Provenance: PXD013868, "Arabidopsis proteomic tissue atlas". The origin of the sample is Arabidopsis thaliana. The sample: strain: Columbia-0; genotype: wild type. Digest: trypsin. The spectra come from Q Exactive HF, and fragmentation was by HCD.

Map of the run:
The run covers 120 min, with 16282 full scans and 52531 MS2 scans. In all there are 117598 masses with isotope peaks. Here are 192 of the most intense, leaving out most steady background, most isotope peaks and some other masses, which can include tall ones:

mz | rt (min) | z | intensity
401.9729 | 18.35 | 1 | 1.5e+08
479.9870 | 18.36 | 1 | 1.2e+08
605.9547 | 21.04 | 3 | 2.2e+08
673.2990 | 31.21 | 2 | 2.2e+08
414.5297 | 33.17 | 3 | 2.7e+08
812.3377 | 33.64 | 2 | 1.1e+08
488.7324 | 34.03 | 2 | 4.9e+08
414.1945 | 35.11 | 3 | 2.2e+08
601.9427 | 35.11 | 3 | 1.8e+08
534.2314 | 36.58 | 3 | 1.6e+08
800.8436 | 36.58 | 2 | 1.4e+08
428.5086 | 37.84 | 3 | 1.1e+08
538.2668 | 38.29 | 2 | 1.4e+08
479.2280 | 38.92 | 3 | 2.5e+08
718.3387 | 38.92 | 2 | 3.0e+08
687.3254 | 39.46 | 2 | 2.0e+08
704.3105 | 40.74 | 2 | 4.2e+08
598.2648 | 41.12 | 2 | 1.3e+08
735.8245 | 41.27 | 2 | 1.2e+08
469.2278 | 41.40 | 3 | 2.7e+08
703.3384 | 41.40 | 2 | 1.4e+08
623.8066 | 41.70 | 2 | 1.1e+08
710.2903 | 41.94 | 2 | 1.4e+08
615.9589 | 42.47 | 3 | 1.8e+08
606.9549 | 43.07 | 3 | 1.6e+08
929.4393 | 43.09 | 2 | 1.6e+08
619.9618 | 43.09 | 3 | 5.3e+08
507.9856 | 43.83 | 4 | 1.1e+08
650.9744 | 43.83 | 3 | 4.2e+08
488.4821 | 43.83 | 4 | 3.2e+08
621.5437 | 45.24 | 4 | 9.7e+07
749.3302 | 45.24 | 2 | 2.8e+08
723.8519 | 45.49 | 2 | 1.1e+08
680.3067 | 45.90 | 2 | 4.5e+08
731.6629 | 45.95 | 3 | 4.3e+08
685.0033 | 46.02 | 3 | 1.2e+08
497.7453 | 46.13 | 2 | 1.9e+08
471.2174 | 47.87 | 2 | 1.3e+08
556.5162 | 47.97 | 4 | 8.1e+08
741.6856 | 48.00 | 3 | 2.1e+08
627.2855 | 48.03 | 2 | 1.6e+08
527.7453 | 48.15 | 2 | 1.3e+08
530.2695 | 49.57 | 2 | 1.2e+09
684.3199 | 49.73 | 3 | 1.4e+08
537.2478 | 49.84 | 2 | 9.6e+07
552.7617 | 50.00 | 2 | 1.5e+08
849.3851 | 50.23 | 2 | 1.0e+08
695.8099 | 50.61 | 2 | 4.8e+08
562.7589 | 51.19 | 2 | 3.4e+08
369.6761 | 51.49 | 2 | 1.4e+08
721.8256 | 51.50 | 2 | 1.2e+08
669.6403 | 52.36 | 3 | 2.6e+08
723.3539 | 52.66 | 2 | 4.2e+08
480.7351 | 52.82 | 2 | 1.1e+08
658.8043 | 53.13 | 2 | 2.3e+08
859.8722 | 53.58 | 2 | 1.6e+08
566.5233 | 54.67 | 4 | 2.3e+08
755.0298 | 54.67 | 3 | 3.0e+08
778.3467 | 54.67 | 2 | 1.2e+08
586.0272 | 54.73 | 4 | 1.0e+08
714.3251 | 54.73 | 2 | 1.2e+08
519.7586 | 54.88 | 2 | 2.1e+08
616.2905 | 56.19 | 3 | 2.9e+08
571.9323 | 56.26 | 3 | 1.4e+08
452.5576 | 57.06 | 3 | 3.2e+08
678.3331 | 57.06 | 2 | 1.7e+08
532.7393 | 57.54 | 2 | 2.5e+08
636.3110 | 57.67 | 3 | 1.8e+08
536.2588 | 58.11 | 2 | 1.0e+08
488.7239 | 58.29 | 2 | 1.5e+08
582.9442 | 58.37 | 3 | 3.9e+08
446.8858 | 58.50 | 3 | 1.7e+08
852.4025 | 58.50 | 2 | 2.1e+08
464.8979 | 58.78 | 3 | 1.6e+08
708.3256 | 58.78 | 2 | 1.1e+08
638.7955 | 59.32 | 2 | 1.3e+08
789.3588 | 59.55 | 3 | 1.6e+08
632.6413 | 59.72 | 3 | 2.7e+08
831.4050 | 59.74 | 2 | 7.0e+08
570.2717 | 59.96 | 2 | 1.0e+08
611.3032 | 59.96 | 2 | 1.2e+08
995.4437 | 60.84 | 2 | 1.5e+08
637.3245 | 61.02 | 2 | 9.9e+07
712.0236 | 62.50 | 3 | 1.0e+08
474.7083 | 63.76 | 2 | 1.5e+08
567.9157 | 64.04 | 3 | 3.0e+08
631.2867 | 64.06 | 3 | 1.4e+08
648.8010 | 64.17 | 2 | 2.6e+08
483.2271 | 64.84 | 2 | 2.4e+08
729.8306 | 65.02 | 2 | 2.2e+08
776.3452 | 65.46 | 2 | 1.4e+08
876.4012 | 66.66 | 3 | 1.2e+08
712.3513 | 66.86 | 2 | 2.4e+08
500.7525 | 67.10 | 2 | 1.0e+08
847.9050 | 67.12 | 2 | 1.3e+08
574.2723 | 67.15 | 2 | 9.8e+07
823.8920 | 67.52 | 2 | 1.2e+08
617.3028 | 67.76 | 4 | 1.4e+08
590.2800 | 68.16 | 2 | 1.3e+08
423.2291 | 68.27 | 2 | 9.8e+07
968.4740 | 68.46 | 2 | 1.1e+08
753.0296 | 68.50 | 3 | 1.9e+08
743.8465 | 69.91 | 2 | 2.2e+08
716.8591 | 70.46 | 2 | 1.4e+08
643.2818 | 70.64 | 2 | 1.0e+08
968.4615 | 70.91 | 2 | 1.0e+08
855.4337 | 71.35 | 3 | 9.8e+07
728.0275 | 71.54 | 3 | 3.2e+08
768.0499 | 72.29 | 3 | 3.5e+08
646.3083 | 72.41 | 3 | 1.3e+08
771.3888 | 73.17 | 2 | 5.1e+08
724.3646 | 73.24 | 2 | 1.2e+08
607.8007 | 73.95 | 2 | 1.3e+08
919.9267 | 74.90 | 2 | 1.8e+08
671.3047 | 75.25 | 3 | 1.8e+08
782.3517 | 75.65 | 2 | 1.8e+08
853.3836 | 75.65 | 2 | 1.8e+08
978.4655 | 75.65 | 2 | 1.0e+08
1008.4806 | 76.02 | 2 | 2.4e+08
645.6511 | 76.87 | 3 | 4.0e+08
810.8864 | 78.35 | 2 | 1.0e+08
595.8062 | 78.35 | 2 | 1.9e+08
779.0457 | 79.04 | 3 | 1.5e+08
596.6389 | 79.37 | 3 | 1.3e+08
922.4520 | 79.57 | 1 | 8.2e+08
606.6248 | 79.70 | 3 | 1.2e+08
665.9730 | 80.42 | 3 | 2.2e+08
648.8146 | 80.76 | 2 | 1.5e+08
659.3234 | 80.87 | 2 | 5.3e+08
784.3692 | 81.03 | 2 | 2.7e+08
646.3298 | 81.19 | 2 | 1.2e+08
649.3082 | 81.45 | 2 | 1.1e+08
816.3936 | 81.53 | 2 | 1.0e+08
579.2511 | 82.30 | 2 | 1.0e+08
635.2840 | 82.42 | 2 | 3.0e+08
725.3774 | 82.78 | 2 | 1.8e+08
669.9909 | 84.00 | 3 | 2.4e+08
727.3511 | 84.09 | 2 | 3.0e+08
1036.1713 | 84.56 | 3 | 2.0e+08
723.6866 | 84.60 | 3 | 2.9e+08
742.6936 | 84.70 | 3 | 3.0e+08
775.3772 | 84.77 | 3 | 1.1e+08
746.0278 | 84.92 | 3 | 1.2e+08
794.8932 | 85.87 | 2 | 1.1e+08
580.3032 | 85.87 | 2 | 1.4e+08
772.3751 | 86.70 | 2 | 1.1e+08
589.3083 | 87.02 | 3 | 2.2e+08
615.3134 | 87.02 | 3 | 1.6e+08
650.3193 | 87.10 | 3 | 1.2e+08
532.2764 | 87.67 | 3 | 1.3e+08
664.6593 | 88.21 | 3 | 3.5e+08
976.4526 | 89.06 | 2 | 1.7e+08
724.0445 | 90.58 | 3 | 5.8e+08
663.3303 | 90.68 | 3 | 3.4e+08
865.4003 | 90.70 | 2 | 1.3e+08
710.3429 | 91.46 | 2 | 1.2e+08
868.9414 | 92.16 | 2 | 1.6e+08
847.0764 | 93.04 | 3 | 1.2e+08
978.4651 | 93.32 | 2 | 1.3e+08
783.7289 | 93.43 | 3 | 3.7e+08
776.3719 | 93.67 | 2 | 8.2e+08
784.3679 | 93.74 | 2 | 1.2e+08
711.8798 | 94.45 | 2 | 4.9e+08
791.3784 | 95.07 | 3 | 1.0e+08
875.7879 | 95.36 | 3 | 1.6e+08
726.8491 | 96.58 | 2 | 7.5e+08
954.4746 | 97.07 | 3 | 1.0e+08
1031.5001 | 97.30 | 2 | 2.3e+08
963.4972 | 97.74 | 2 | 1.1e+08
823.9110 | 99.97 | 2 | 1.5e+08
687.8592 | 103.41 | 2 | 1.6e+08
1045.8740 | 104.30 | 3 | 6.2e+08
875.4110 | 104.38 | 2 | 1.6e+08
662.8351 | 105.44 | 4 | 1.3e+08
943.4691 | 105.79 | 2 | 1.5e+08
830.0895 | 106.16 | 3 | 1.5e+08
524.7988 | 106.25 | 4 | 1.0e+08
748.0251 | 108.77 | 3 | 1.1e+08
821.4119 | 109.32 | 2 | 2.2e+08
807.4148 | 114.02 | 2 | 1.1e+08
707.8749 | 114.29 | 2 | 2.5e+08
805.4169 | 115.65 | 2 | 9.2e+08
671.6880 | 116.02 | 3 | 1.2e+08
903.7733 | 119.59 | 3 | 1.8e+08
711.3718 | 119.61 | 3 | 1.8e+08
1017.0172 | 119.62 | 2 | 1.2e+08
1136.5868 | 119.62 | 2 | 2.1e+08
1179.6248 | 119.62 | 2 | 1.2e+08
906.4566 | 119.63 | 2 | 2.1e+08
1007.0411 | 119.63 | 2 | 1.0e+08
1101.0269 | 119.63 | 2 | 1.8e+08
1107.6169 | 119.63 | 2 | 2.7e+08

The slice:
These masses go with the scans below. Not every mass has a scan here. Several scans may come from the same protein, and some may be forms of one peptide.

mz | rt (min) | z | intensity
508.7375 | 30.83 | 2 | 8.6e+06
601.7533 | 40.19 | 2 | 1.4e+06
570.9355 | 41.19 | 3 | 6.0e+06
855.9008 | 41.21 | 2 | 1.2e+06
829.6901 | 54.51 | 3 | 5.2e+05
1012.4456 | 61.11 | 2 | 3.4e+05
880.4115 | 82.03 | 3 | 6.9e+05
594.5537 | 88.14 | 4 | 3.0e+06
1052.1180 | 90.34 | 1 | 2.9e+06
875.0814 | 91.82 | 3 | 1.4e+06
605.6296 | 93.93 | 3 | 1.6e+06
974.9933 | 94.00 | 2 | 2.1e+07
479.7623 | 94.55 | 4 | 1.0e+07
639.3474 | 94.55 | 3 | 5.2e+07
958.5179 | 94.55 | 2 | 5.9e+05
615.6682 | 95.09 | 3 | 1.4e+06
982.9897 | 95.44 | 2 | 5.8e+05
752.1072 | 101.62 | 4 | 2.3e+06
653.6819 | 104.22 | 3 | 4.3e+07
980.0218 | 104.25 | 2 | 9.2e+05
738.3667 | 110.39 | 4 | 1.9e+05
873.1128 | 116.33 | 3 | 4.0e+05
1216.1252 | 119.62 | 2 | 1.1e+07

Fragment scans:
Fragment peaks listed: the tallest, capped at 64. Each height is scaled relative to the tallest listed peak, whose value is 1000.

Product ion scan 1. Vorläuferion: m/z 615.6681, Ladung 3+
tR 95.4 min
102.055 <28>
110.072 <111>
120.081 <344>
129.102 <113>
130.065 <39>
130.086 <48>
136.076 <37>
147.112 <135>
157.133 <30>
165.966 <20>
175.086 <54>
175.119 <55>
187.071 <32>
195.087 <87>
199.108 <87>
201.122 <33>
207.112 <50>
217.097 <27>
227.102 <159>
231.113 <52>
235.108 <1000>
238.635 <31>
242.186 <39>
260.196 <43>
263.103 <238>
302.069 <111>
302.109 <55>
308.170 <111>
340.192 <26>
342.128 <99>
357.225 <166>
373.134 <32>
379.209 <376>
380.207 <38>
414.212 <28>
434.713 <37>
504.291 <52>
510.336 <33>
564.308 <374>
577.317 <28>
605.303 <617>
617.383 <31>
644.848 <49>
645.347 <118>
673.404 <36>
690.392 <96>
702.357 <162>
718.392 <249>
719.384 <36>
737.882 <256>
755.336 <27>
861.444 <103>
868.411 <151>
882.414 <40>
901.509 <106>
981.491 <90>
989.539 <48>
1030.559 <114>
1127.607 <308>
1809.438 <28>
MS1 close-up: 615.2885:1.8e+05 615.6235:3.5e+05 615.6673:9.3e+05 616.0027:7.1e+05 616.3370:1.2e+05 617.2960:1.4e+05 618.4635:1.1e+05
Shortlist:
1) HGLAPEIPEDLYHLIK, 99%
Matched peaks:
  147.112 y1
  260.196 y2
  510.336 y4
  673.404 y5
  901.509 y7
  1030.559 y8
  1127.607 y9
  564.308 y9^2+
  195.087 b2
  308.170 b3
  379.209 b4
  238.635 b5^2+
  605.303 b6
  718.392 b7
  129.102 y1-H2O
  130.086 y1-NH3
  242.186 y2-H2O
  690.392 a7
  342.128 internal PED
  414.212 internal LYH
  755.336 internal PEDLYH
  102.055 Imm-E
  110.072 Imm-H
  136.076 Imm-Y

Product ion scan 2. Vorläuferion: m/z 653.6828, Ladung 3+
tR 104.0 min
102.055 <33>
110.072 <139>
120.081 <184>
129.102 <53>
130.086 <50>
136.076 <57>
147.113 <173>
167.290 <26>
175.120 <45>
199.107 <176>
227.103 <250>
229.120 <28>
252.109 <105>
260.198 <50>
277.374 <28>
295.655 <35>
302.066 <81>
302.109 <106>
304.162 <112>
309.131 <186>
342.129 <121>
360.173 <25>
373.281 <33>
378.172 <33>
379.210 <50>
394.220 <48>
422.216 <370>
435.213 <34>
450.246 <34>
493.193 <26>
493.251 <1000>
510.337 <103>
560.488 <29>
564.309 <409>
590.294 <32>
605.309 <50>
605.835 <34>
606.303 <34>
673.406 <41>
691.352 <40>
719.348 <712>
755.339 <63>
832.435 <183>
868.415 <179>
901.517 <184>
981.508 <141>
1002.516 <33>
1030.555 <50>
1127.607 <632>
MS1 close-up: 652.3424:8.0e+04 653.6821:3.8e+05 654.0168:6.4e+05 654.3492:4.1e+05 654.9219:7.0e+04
Relative to scan 1, the neutral mass is about 114.04 Da heavier. The peaks in common include that scan's y1, y2, y4, y5, y7, y8, y9 and y9^2+. Moved by the same mass, divided by the ion's charge: scan 1's b2 to 309.131 (b3 here), b3 to 422.216 (b4 here), b4 to 493.251 (b5 here), b5^2+ to 295.655 (b6^2+ here), b6 to 719.348 (b7 here).
Shortlist:
1) (carb)-AHGLAPEIPEDLYHLIK, 90%
Matched peaks:
  147.113 y1
  260.198 y2
  373.281 y3
  510.337 y4
  673.406 y5
  901.517 y7
  1030.555 y8
  1127.607 y9
  564.309 y9^2+
  252.109 b2
  309.131 b3
  422.216 b4
  493.251 b5
  590.294 b6
  295.655 b6^2+
  719.348 b7
  360.173 b7^2+
  832.435 b8
  129.102 y1-H2O
  130.086 y1-NH3
  394.220 a4
  691.352 a7
  199.107 internal PE-CO
  227.103 internal PE
  229.120 internal DL
  342.129 internal PED
  379.210 internal HGLA
  755.339 internal PEDLYH
  102.055 Imm-E
  110.072 Imm-H
  136.076 Imm-Y

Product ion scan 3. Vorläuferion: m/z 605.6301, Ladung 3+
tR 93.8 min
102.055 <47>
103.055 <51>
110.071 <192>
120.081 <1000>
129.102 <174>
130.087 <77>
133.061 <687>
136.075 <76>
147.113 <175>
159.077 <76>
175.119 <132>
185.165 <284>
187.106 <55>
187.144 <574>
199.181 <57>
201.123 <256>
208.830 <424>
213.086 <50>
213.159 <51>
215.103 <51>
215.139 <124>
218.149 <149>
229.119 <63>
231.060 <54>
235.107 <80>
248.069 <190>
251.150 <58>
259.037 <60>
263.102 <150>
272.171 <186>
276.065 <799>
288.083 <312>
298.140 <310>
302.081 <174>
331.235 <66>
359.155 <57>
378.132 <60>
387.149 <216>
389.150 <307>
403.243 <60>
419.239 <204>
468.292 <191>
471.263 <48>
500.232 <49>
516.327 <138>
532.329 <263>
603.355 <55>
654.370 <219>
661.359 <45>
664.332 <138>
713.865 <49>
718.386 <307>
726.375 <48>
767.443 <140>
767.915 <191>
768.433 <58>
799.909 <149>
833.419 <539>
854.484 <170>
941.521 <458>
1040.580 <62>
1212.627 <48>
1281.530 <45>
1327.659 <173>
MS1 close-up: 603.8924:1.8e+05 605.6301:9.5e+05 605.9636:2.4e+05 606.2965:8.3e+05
Shortlist:
1) DC(cam)LVDGDVSSLWHIAK, 99%
Matched peaks:
  147.113 y1
  218.149 y2
  331.235 y3
  468.292 y4
  654.370 y5
  767.443 y6
  854.484 y7
  941.521 y8
  471.263 y8^2+
  1040.580 y9
  1212.627 y11
  1327.659 y12
  664.332 y12^2+
  713.865 y13^2+
  276.065 b2
  389.150 b3
  129.102 y1-H2O
  130.087 y1-NH3
  201.123 y2-NH3
  419.239 y7-NH3^2+
  248.069 a2
  288.083 internal DGD
  359.155 internal GDVS
  387.149 internal VDGD
  110.071 Imm-H

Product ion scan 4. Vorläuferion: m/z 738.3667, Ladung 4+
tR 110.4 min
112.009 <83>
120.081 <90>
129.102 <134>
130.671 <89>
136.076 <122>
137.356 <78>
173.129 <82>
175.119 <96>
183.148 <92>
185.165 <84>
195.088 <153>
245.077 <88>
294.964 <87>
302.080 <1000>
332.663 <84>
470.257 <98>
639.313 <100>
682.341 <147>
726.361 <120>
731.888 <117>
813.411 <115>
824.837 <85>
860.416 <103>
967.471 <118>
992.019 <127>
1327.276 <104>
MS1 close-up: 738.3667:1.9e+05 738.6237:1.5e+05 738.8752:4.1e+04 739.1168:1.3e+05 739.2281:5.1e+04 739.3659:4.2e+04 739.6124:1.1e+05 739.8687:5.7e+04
Shortlist:
1) HC(cam)ALSLVGEPIM(ox)YPEINALVDELHGR selected as M+1, 60%
Matched peaks:
  175.119 y1
  726.361 y6
  731.888 y13^2+
  813.411 y14^2+
  992.019 y17^2+
  682.341 b6
  967.471 b9
  332.663 b6-H2O^2+
  136.076 Imm-Y

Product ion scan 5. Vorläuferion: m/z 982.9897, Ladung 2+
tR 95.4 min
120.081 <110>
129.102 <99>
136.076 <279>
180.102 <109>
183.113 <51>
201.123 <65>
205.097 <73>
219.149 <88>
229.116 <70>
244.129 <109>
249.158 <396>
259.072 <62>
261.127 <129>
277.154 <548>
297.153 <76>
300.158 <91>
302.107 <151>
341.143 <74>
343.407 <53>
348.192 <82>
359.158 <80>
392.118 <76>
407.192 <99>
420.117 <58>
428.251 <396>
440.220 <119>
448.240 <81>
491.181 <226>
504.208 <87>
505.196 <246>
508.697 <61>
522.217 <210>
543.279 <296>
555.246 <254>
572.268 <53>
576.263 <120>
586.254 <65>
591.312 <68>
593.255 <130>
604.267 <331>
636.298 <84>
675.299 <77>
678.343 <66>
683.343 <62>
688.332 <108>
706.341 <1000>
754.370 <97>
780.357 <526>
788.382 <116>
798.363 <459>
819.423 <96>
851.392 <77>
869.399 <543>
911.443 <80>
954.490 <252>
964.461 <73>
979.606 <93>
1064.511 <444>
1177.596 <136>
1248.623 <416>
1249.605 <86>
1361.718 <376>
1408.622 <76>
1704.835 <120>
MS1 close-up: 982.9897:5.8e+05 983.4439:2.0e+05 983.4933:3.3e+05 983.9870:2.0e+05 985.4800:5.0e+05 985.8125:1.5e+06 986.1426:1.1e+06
Shortlist:
1) IM(ox)DEVIAISSEEAIETAK, 90%
Matched peaks:
  448.240 y4
  1064.511 y10
  1177.596 y11
  1248.623 y12
  1361.718 y13
  261.127 b2
  505.196 b4
  604.267 b5
  788.382 b7
  129.102 y1-H2O
  201.123 y2-NH3
  586.254 b5-H2O
  491.181 internal M(ox)DEV

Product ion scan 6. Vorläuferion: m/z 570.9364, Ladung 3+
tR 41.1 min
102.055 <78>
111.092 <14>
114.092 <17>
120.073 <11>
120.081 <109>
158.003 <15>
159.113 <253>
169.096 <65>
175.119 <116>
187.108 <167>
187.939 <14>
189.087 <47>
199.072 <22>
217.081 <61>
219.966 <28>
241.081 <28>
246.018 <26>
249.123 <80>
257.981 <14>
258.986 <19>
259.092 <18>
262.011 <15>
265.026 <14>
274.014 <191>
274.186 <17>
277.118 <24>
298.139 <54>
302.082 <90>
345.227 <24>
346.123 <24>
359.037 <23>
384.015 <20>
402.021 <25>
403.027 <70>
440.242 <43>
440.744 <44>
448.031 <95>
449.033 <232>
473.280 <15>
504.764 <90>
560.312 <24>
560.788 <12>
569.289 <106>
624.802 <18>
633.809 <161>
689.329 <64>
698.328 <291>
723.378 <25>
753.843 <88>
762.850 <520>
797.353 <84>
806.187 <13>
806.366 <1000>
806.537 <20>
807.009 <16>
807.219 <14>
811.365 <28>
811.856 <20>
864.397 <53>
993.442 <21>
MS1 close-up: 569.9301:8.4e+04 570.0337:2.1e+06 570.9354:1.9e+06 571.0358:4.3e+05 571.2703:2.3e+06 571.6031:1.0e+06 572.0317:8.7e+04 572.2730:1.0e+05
Shortlist:
1) VSEEEEERYSQAVR, 99%
Matched peaks:
  175.119 y1
  274.186 y2
  345.227 y3
  473.280 y4
  560.312 y5
  723.378 y6
  440.242 y7^2+
  504.764 y8^2+
  569.289 y9^2+
  633.809 y10^2+
  698.328 y11^2+
  762.850 y12^2+
  806.366 y13^2+
  187.108 b2
  624.802 y10-H2O^2+
  689.329 y11-H2O^2+
  753.843 y12-H2O^2+
  797.353 y13-H2O^2+
  169.096 b2-H2O
  298.139 b3-H2O
  159.113 a2
  189.087 internal SE-CO
  199.072 internal SE-H2O
  217.081 internal SE
  241.081 internal EE-H2O
  259.092 internal EE
  346.123 internal SEE
  102.055 Imm-E
  440.744 y7^2+ 13C

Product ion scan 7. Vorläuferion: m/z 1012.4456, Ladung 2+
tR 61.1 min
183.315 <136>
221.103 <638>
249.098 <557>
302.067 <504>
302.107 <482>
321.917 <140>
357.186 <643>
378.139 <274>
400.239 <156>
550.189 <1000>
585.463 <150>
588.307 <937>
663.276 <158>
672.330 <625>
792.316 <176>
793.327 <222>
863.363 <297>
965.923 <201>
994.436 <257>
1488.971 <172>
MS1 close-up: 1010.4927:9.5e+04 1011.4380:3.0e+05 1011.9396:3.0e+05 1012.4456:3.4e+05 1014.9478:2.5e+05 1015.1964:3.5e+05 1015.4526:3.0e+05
Shortlist: not identified

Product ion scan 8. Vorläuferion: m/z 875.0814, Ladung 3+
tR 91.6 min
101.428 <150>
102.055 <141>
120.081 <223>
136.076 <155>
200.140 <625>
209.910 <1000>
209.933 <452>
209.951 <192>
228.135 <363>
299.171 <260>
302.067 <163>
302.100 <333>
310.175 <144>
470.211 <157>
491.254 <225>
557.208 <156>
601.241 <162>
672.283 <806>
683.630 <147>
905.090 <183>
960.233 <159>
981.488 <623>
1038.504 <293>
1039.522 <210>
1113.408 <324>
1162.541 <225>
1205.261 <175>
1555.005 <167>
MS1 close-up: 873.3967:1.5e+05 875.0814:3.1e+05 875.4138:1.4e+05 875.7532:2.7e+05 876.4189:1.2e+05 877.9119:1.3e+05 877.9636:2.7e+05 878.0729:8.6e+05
Shortlist:
1) NLALMTHVTTDEEEGPLVAMC(cam)YK selected as M+1, 90%
Matched peaks:
  310.175 y2
  470.211 y3
  601.241 y4
  672.283 y5
  981.488 y8
  1038.504 y9
  1162.541 y20^2+
  228.135 b2
  299.171 b3
  491.254 b9^2+
  200.140 a2
  102.055 Imm-E
  136.076 Imm-Y

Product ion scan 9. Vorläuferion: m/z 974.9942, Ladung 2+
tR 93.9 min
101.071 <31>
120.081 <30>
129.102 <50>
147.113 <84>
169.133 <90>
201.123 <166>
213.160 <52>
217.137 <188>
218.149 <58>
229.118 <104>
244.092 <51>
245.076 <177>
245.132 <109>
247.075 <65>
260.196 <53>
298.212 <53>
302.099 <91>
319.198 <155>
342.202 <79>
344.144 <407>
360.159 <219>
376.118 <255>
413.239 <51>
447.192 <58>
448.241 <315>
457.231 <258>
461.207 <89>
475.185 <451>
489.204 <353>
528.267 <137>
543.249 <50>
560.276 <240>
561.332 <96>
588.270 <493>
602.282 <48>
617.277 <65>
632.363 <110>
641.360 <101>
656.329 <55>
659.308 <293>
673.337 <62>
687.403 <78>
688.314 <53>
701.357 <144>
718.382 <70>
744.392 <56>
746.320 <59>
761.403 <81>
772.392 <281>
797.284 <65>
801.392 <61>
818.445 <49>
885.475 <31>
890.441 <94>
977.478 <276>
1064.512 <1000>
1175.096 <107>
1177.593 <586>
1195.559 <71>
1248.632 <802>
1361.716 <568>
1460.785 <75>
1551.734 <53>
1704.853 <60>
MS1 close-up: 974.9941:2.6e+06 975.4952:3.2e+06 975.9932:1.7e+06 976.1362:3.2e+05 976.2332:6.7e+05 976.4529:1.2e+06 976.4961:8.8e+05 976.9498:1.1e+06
Against scan 5, this peptide measures about 15.99 Da lighter. Shared peaks include that scan's y4, y10, y11, y12 and y13. Shifted by that mass: that scan's b2 to 245.132, b4 to 489.204, b5 to 588.270, b7 to 772.392.
Shortlist:
1) IMDEVIAISSEEAIETAK, 99%
Matched peaks:
  147.113 y1
  218.149 y2
  319.198 y3
  448.241 y4
  632.363 y6
  761.403 y7
  890.441 y8
  977.478 y9
  1064.512 y10
  1177.593 y11
  1248.632 y12
  1361.716 y13
  1460.785 y14
  1704.853 y16
  245.132 b2
  360.159 b3
  489.204 b4
  588.270 b5
  701.357 b6
  772.392 b7
  885.475 b8
  129.102 y1-H2O
  201.123 y2-NH3
  217.137 a2
  461.207 a4
  560.276 a5
  744.392 a7
  213.160 internal VI
  229.118 internal EV
  245.076 internal DE
  247.075 internal MD
  298.212 internal IAI
  342.202 internal EVI
  344.144 internal DEV
  376.118 internal MDE
  413.239 internal EVIA
  457.231 internal DEVI
  475.185 internal MDEV

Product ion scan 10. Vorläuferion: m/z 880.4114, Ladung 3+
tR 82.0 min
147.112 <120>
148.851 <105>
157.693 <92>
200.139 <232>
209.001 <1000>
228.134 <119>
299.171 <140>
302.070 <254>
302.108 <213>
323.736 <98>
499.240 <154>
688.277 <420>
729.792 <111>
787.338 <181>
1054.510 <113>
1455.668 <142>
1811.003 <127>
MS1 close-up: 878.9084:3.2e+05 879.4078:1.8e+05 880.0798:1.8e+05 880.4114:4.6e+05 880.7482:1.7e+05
Shortlist:
1) NLALMTHVTTDEEEGPLVAM(ox)C(cam)YK selected as M+1, 90%
Matched peaks:
  147.112 y1
  688.277 y5
  787.338 y6
  499.240 y8^2+
  1054.510 y9
  228.134 b2
  299.171 b3
  1455.668 b13
  200.139 a2

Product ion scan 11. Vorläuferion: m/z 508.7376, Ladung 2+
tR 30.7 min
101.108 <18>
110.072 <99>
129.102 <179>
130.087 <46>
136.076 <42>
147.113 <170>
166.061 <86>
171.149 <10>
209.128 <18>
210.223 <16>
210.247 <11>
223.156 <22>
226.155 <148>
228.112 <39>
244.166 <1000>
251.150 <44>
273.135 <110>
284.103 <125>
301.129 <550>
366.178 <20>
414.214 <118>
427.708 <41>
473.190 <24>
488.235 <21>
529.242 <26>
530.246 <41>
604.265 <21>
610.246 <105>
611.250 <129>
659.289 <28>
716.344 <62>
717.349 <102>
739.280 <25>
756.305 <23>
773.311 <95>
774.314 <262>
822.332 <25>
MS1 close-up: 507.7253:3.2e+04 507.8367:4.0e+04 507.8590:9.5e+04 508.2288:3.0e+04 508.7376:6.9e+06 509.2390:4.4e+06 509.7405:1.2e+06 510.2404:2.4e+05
Shortlist:
1) YHLDEDPK, 99%
Matched peaks:
  147.113 y1
  244.166 y2
  488.235 y4
  716.344 y6
  301.129 b2
  414.214 b3
  529.242 b4
  773.311 b6
  129.102 y1-H2O
  130.087 y1-NH3
  226.155 y2-H2O
  273.135 a2
  223.156 internal HL-CO
  251.150 internal HL
  366.178 internal HLD
  473.190 internal LDED
  101.108 Imm-K
  110.072 Imm-H
  136.076 Imm-Y

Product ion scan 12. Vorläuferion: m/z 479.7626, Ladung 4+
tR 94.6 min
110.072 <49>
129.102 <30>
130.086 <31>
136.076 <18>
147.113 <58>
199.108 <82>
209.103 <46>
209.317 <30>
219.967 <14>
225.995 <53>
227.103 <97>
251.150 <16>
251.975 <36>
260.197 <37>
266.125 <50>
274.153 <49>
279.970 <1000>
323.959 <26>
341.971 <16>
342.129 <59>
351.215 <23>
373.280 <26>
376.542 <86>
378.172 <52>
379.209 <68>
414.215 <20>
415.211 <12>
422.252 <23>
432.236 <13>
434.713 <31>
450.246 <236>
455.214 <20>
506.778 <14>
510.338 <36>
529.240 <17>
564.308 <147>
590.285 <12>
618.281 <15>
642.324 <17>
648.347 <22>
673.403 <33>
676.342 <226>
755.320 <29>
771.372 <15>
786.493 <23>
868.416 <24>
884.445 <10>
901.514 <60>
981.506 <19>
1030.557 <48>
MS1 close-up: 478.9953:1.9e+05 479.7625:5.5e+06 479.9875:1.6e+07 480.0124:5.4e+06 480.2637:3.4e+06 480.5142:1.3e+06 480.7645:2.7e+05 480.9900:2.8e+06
Compared with scan 2, this peptide measures about 43.01 Da lighter. Recurring here: scan 2's y1, y2, y3, y4, y5, y7, y8 and y9^2+. Moved by the same mass, divided by the ion's charge: that scan's b2 to 209.103, b3 to 266.125, b4 to 379.209, b5 to 450.246, b6^2+ to 274.153.
Shortlist:
1) AHGLAPEIPEDLYHLIK, 99%
Matched peaks:
  147.113 y1
  260.197 y2
  373.280 y3
  510.338 y4
  673.403 y5
  786.493 y6
  901.514 y7
  1030.557 y8
  564.308 y9^2+
  376.542 y9^3+
  209.103 b2
  266.125 b3
  379.209 b4
  450.246 b5
  274.153 b6^2+
  676.342 b7
  129.102 y1-H2O
  130.086 y1-NH3
  506.778 y8-H2O^2+
  432.236 b5-H2O
  351.215 a4
  422.252 a5
  648.347 a7
  199.108 internal PE-CO
  227.103 internal PE
  251.150 internal HL
  342.129 internal PED
  414.215 internal LYH
  455.214 internal IPED
  529.240 internal DLYH
  618.281 internal PEDLY
  110.072 Imm-H
  136.076 Imm-Y

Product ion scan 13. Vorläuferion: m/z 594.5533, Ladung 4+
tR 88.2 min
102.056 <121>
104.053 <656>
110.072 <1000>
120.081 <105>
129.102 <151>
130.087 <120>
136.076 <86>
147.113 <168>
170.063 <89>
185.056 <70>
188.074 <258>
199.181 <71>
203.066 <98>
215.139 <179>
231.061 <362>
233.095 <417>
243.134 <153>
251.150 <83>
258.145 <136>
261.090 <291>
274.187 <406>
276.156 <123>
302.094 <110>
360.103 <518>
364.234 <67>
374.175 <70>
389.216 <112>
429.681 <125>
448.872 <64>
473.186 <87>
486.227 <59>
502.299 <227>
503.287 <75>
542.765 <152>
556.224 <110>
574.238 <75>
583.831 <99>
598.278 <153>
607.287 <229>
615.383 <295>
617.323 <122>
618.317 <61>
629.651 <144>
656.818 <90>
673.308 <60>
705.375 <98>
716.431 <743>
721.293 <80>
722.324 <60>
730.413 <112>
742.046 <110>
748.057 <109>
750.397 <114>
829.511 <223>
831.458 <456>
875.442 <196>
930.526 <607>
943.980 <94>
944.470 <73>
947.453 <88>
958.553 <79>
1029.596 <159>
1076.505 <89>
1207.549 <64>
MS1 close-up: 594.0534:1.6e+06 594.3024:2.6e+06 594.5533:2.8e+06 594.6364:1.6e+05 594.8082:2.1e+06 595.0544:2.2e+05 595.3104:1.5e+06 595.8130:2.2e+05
Shortlist:
1) MELLHSYGFEHVVTLNNLEK selected as M+2, 99%
Matched peaks:
  147.113 y1
  276.156 y2
  503.287 y4
  617.323 y5
  730.413 y6
  831.458 y7
  930.526 y8
  1029.596 y9
  583.831 y10^2+
  750.397 y13^2+
  875.442 y15^2+
  943.980 y16^2+
  629.651 y16^3+
  748.057 y19^3+
  261.090 b2
  374.175 b3
  1207.549 b10
  448.872 b11^3+
  129.102 y1-H2O
  130.087 y1-NH3
  258.145 y2-H2O
  233.095 a2
  215.139 internal TL
  243.134 internal EL
  251.150 internal LH
  364.234 internal LLH
  102.056 Imm-E
  104.053 Imm-M
  110.072 Imm-H
  120.081 Imm-F
  136.076 Imm-Y

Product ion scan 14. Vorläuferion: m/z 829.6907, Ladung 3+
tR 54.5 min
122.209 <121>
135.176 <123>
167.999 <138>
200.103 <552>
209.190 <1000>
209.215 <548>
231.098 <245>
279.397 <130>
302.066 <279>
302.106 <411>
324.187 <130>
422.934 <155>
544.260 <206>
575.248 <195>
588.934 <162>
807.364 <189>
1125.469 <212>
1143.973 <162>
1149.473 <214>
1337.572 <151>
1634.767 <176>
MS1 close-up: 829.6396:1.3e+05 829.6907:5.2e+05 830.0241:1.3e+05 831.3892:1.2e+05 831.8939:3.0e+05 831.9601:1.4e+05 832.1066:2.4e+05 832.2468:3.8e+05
Shortlist:
1) AQSDSMTKFEPDPDDTTADDATK selected as M+1, 60%
Matched peaks:
  1149.473 y11
  575.248 y11^2+
  1143.973 y21^2+
  200.103 b2
  1125.469 b10
  1337.572 b12

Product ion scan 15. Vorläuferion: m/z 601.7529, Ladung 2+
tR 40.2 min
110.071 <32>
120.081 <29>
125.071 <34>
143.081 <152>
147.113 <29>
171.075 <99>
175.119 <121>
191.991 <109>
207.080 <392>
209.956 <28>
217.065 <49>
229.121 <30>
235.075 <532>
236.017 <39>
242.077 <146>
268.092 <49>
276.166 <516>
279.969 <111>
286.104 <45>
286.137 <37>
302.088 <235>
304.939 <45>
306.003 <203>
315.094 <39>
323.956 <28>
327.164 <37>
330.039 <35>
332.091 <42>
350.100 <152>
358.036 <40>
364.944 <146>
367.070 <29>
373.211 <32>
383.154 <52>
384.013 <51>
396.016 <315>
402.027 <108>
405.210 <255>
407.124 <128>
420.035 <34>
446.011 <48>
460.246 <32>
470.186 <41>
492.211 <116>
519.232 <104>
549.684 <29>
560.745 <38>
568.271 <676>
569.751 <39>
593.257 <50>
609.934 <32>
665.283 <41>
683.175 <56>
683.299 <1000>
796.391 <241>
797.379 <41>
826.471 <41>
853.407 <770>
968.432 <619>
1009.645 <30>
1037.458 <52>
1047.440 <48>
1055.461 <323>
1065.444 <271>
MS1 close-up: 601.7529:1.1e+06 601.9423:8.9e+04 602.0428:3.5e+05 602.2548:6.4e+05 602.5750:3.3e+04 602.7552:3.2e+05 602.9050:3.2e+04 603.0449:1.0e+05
Shortlist:
1) M(ox)SDGLDYETR, 99%
Matched peaks:
  175.119 y1
  276.166 y2
  405.210 y3
  568.271 y4
  683.299 y5
  796.391 y6
  853.407 y7
  968.432 y8
  1055.461 y9
  235.075 b2
  350.100 b3
  407.124 b4
  665.283 y5-H2O
  1037.458 y9-H2O
  519.232 y9-H2O^2+
  171.075 b2-CH4SO
  217.065 b2-H2O
  286.104 b3-CH4SO
  332.091 b3-H2O
  207.080 a2
  569.751 precursor-CH4SO^2+
  286.137 internal DGL

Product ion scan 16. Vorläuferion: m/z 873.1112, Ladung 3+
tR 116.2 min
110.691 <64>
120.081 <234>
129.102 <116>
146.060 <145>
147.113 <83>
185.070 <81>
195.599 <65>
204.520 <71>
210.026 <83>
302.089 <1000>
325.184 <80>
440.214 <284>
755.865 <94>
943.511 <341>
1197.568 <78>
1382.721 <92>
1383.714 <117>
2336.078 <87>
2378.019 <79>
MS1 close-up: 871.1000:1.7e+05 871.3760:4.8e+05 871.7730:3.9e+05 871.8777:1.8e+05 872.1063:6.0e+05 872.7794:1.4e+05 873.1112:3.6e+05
Shortlist: not identified

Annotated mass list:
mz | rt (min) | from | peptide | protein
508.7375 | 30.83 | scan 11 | YHLDEDPK | hypothetical protein (A0A7G2EYW1)
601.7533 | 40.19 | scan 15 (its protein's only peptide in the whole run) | M(ox)SDGLDYETR | 5'-nucleotidase (F4ITW1) (rests on one peptide)
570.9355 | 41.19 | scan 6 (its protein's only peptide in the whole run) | VSEEEEERYSQAVR | hypothetical protein (A0A7G2E3Q4) (rests on one peptide)
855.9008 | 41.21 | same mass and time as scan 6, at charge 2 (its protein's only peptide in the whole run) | VSEEEEERYSQAVR | hypothetical protein (A0A7G2E3Q4) (rests on one peptide)
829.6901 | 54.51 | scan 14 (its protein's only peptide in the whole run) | AQSDSMTKFEPDPDDTTADDATK selected as M+1 (uncertain) | Similarity to zinc metalloproteinase (Q9FKI1), if the peptide is right (rests on one peptide)
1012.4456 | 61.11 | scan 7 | unlabelled | -
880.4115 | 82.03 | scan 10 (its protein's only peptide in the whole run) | NLALMTHVTTDEEEGPLVAM(ox)C(cam)YK selected as M+1 | NRPC2 (rests on one peptide)
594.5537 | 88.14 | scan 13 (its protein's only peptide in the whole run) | MELLHSYGFEHVVTLNNLEK selected as M+2 | VPS33 (rests on one peptide)
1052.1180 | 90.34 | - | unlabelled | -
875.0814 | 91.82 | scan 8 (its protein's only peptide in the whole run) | NLALMTHVTTDEEEGPLVAMC(cam)YK selected as M+1 | NRPC2 (rests on one peptide)
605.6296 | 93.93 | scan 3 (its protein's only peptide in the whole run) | DC(cam)LVDGDVSSLWHIAK | VPS33 (rests on one peptide)
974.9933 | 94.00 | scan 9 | IMDEVIAISSEEAIETAK | OASC
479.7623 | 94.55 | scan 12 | AHGLAPEIPEDLYHLIK | hypothetical protein (A0A7G2EYW1) (or a close relative)
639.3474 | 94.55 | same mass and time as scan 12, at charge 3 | AHGLAPEIPEDLYHLIK | hypothetical protein (A0A7G2EYW1) (or a close relative)
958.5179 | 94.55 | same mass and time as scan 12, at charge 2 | AHGLAPEIPEDLYHLIK | hypothetical protein (A0A7G2EYW1) (or a close relative)
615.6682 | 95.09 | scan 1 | HGLAPEIPEDLYHLIK | hypothetical protein (A0A7G2EYW1) (or a close relative)
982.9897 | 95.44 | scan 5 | IM(ox)DEVIAISSEEAIETAK | OASC
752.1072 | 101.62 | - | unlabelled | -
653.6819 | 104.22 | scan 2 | (carb)-AHGLAPEIPEDLYHLIK | hypothetical protein (A0A7G2EYW1) (or a close relative)
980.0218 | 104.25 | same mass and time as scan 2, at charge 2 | (carb)-AHGLAPEIPEDLYHLIK | hypothetical protein (A0A7G2EYW1) (or a close relative)
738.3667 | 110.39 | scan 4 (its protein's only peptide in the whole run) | HC(cam)ALSLVGEPIM(ox)YPEINALVDELHGR selected as M+1 (uncertain) | TYW1, if the peptide is right (rests on one peptide)
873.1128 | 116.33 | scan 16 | unlabelled | -
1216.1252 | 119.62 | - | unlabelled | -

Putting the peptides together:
- Scans 1, 2, 11 and 12: 3 peptides of hypothetical protein (AT9943_LOCUS14412, A0A7G2EYW1). These scans cover residues 322-329 and 499-515 of its 573 residues. 2 of the peptides could also come from a close relative.
- Scans 3 and 13: 2 peptides of Vacuolar protein-sorting-associated protein 33 homolog (VPS33, Q94KJ7). These scans cover residues 161-176 and 418-437 of its 592 residues.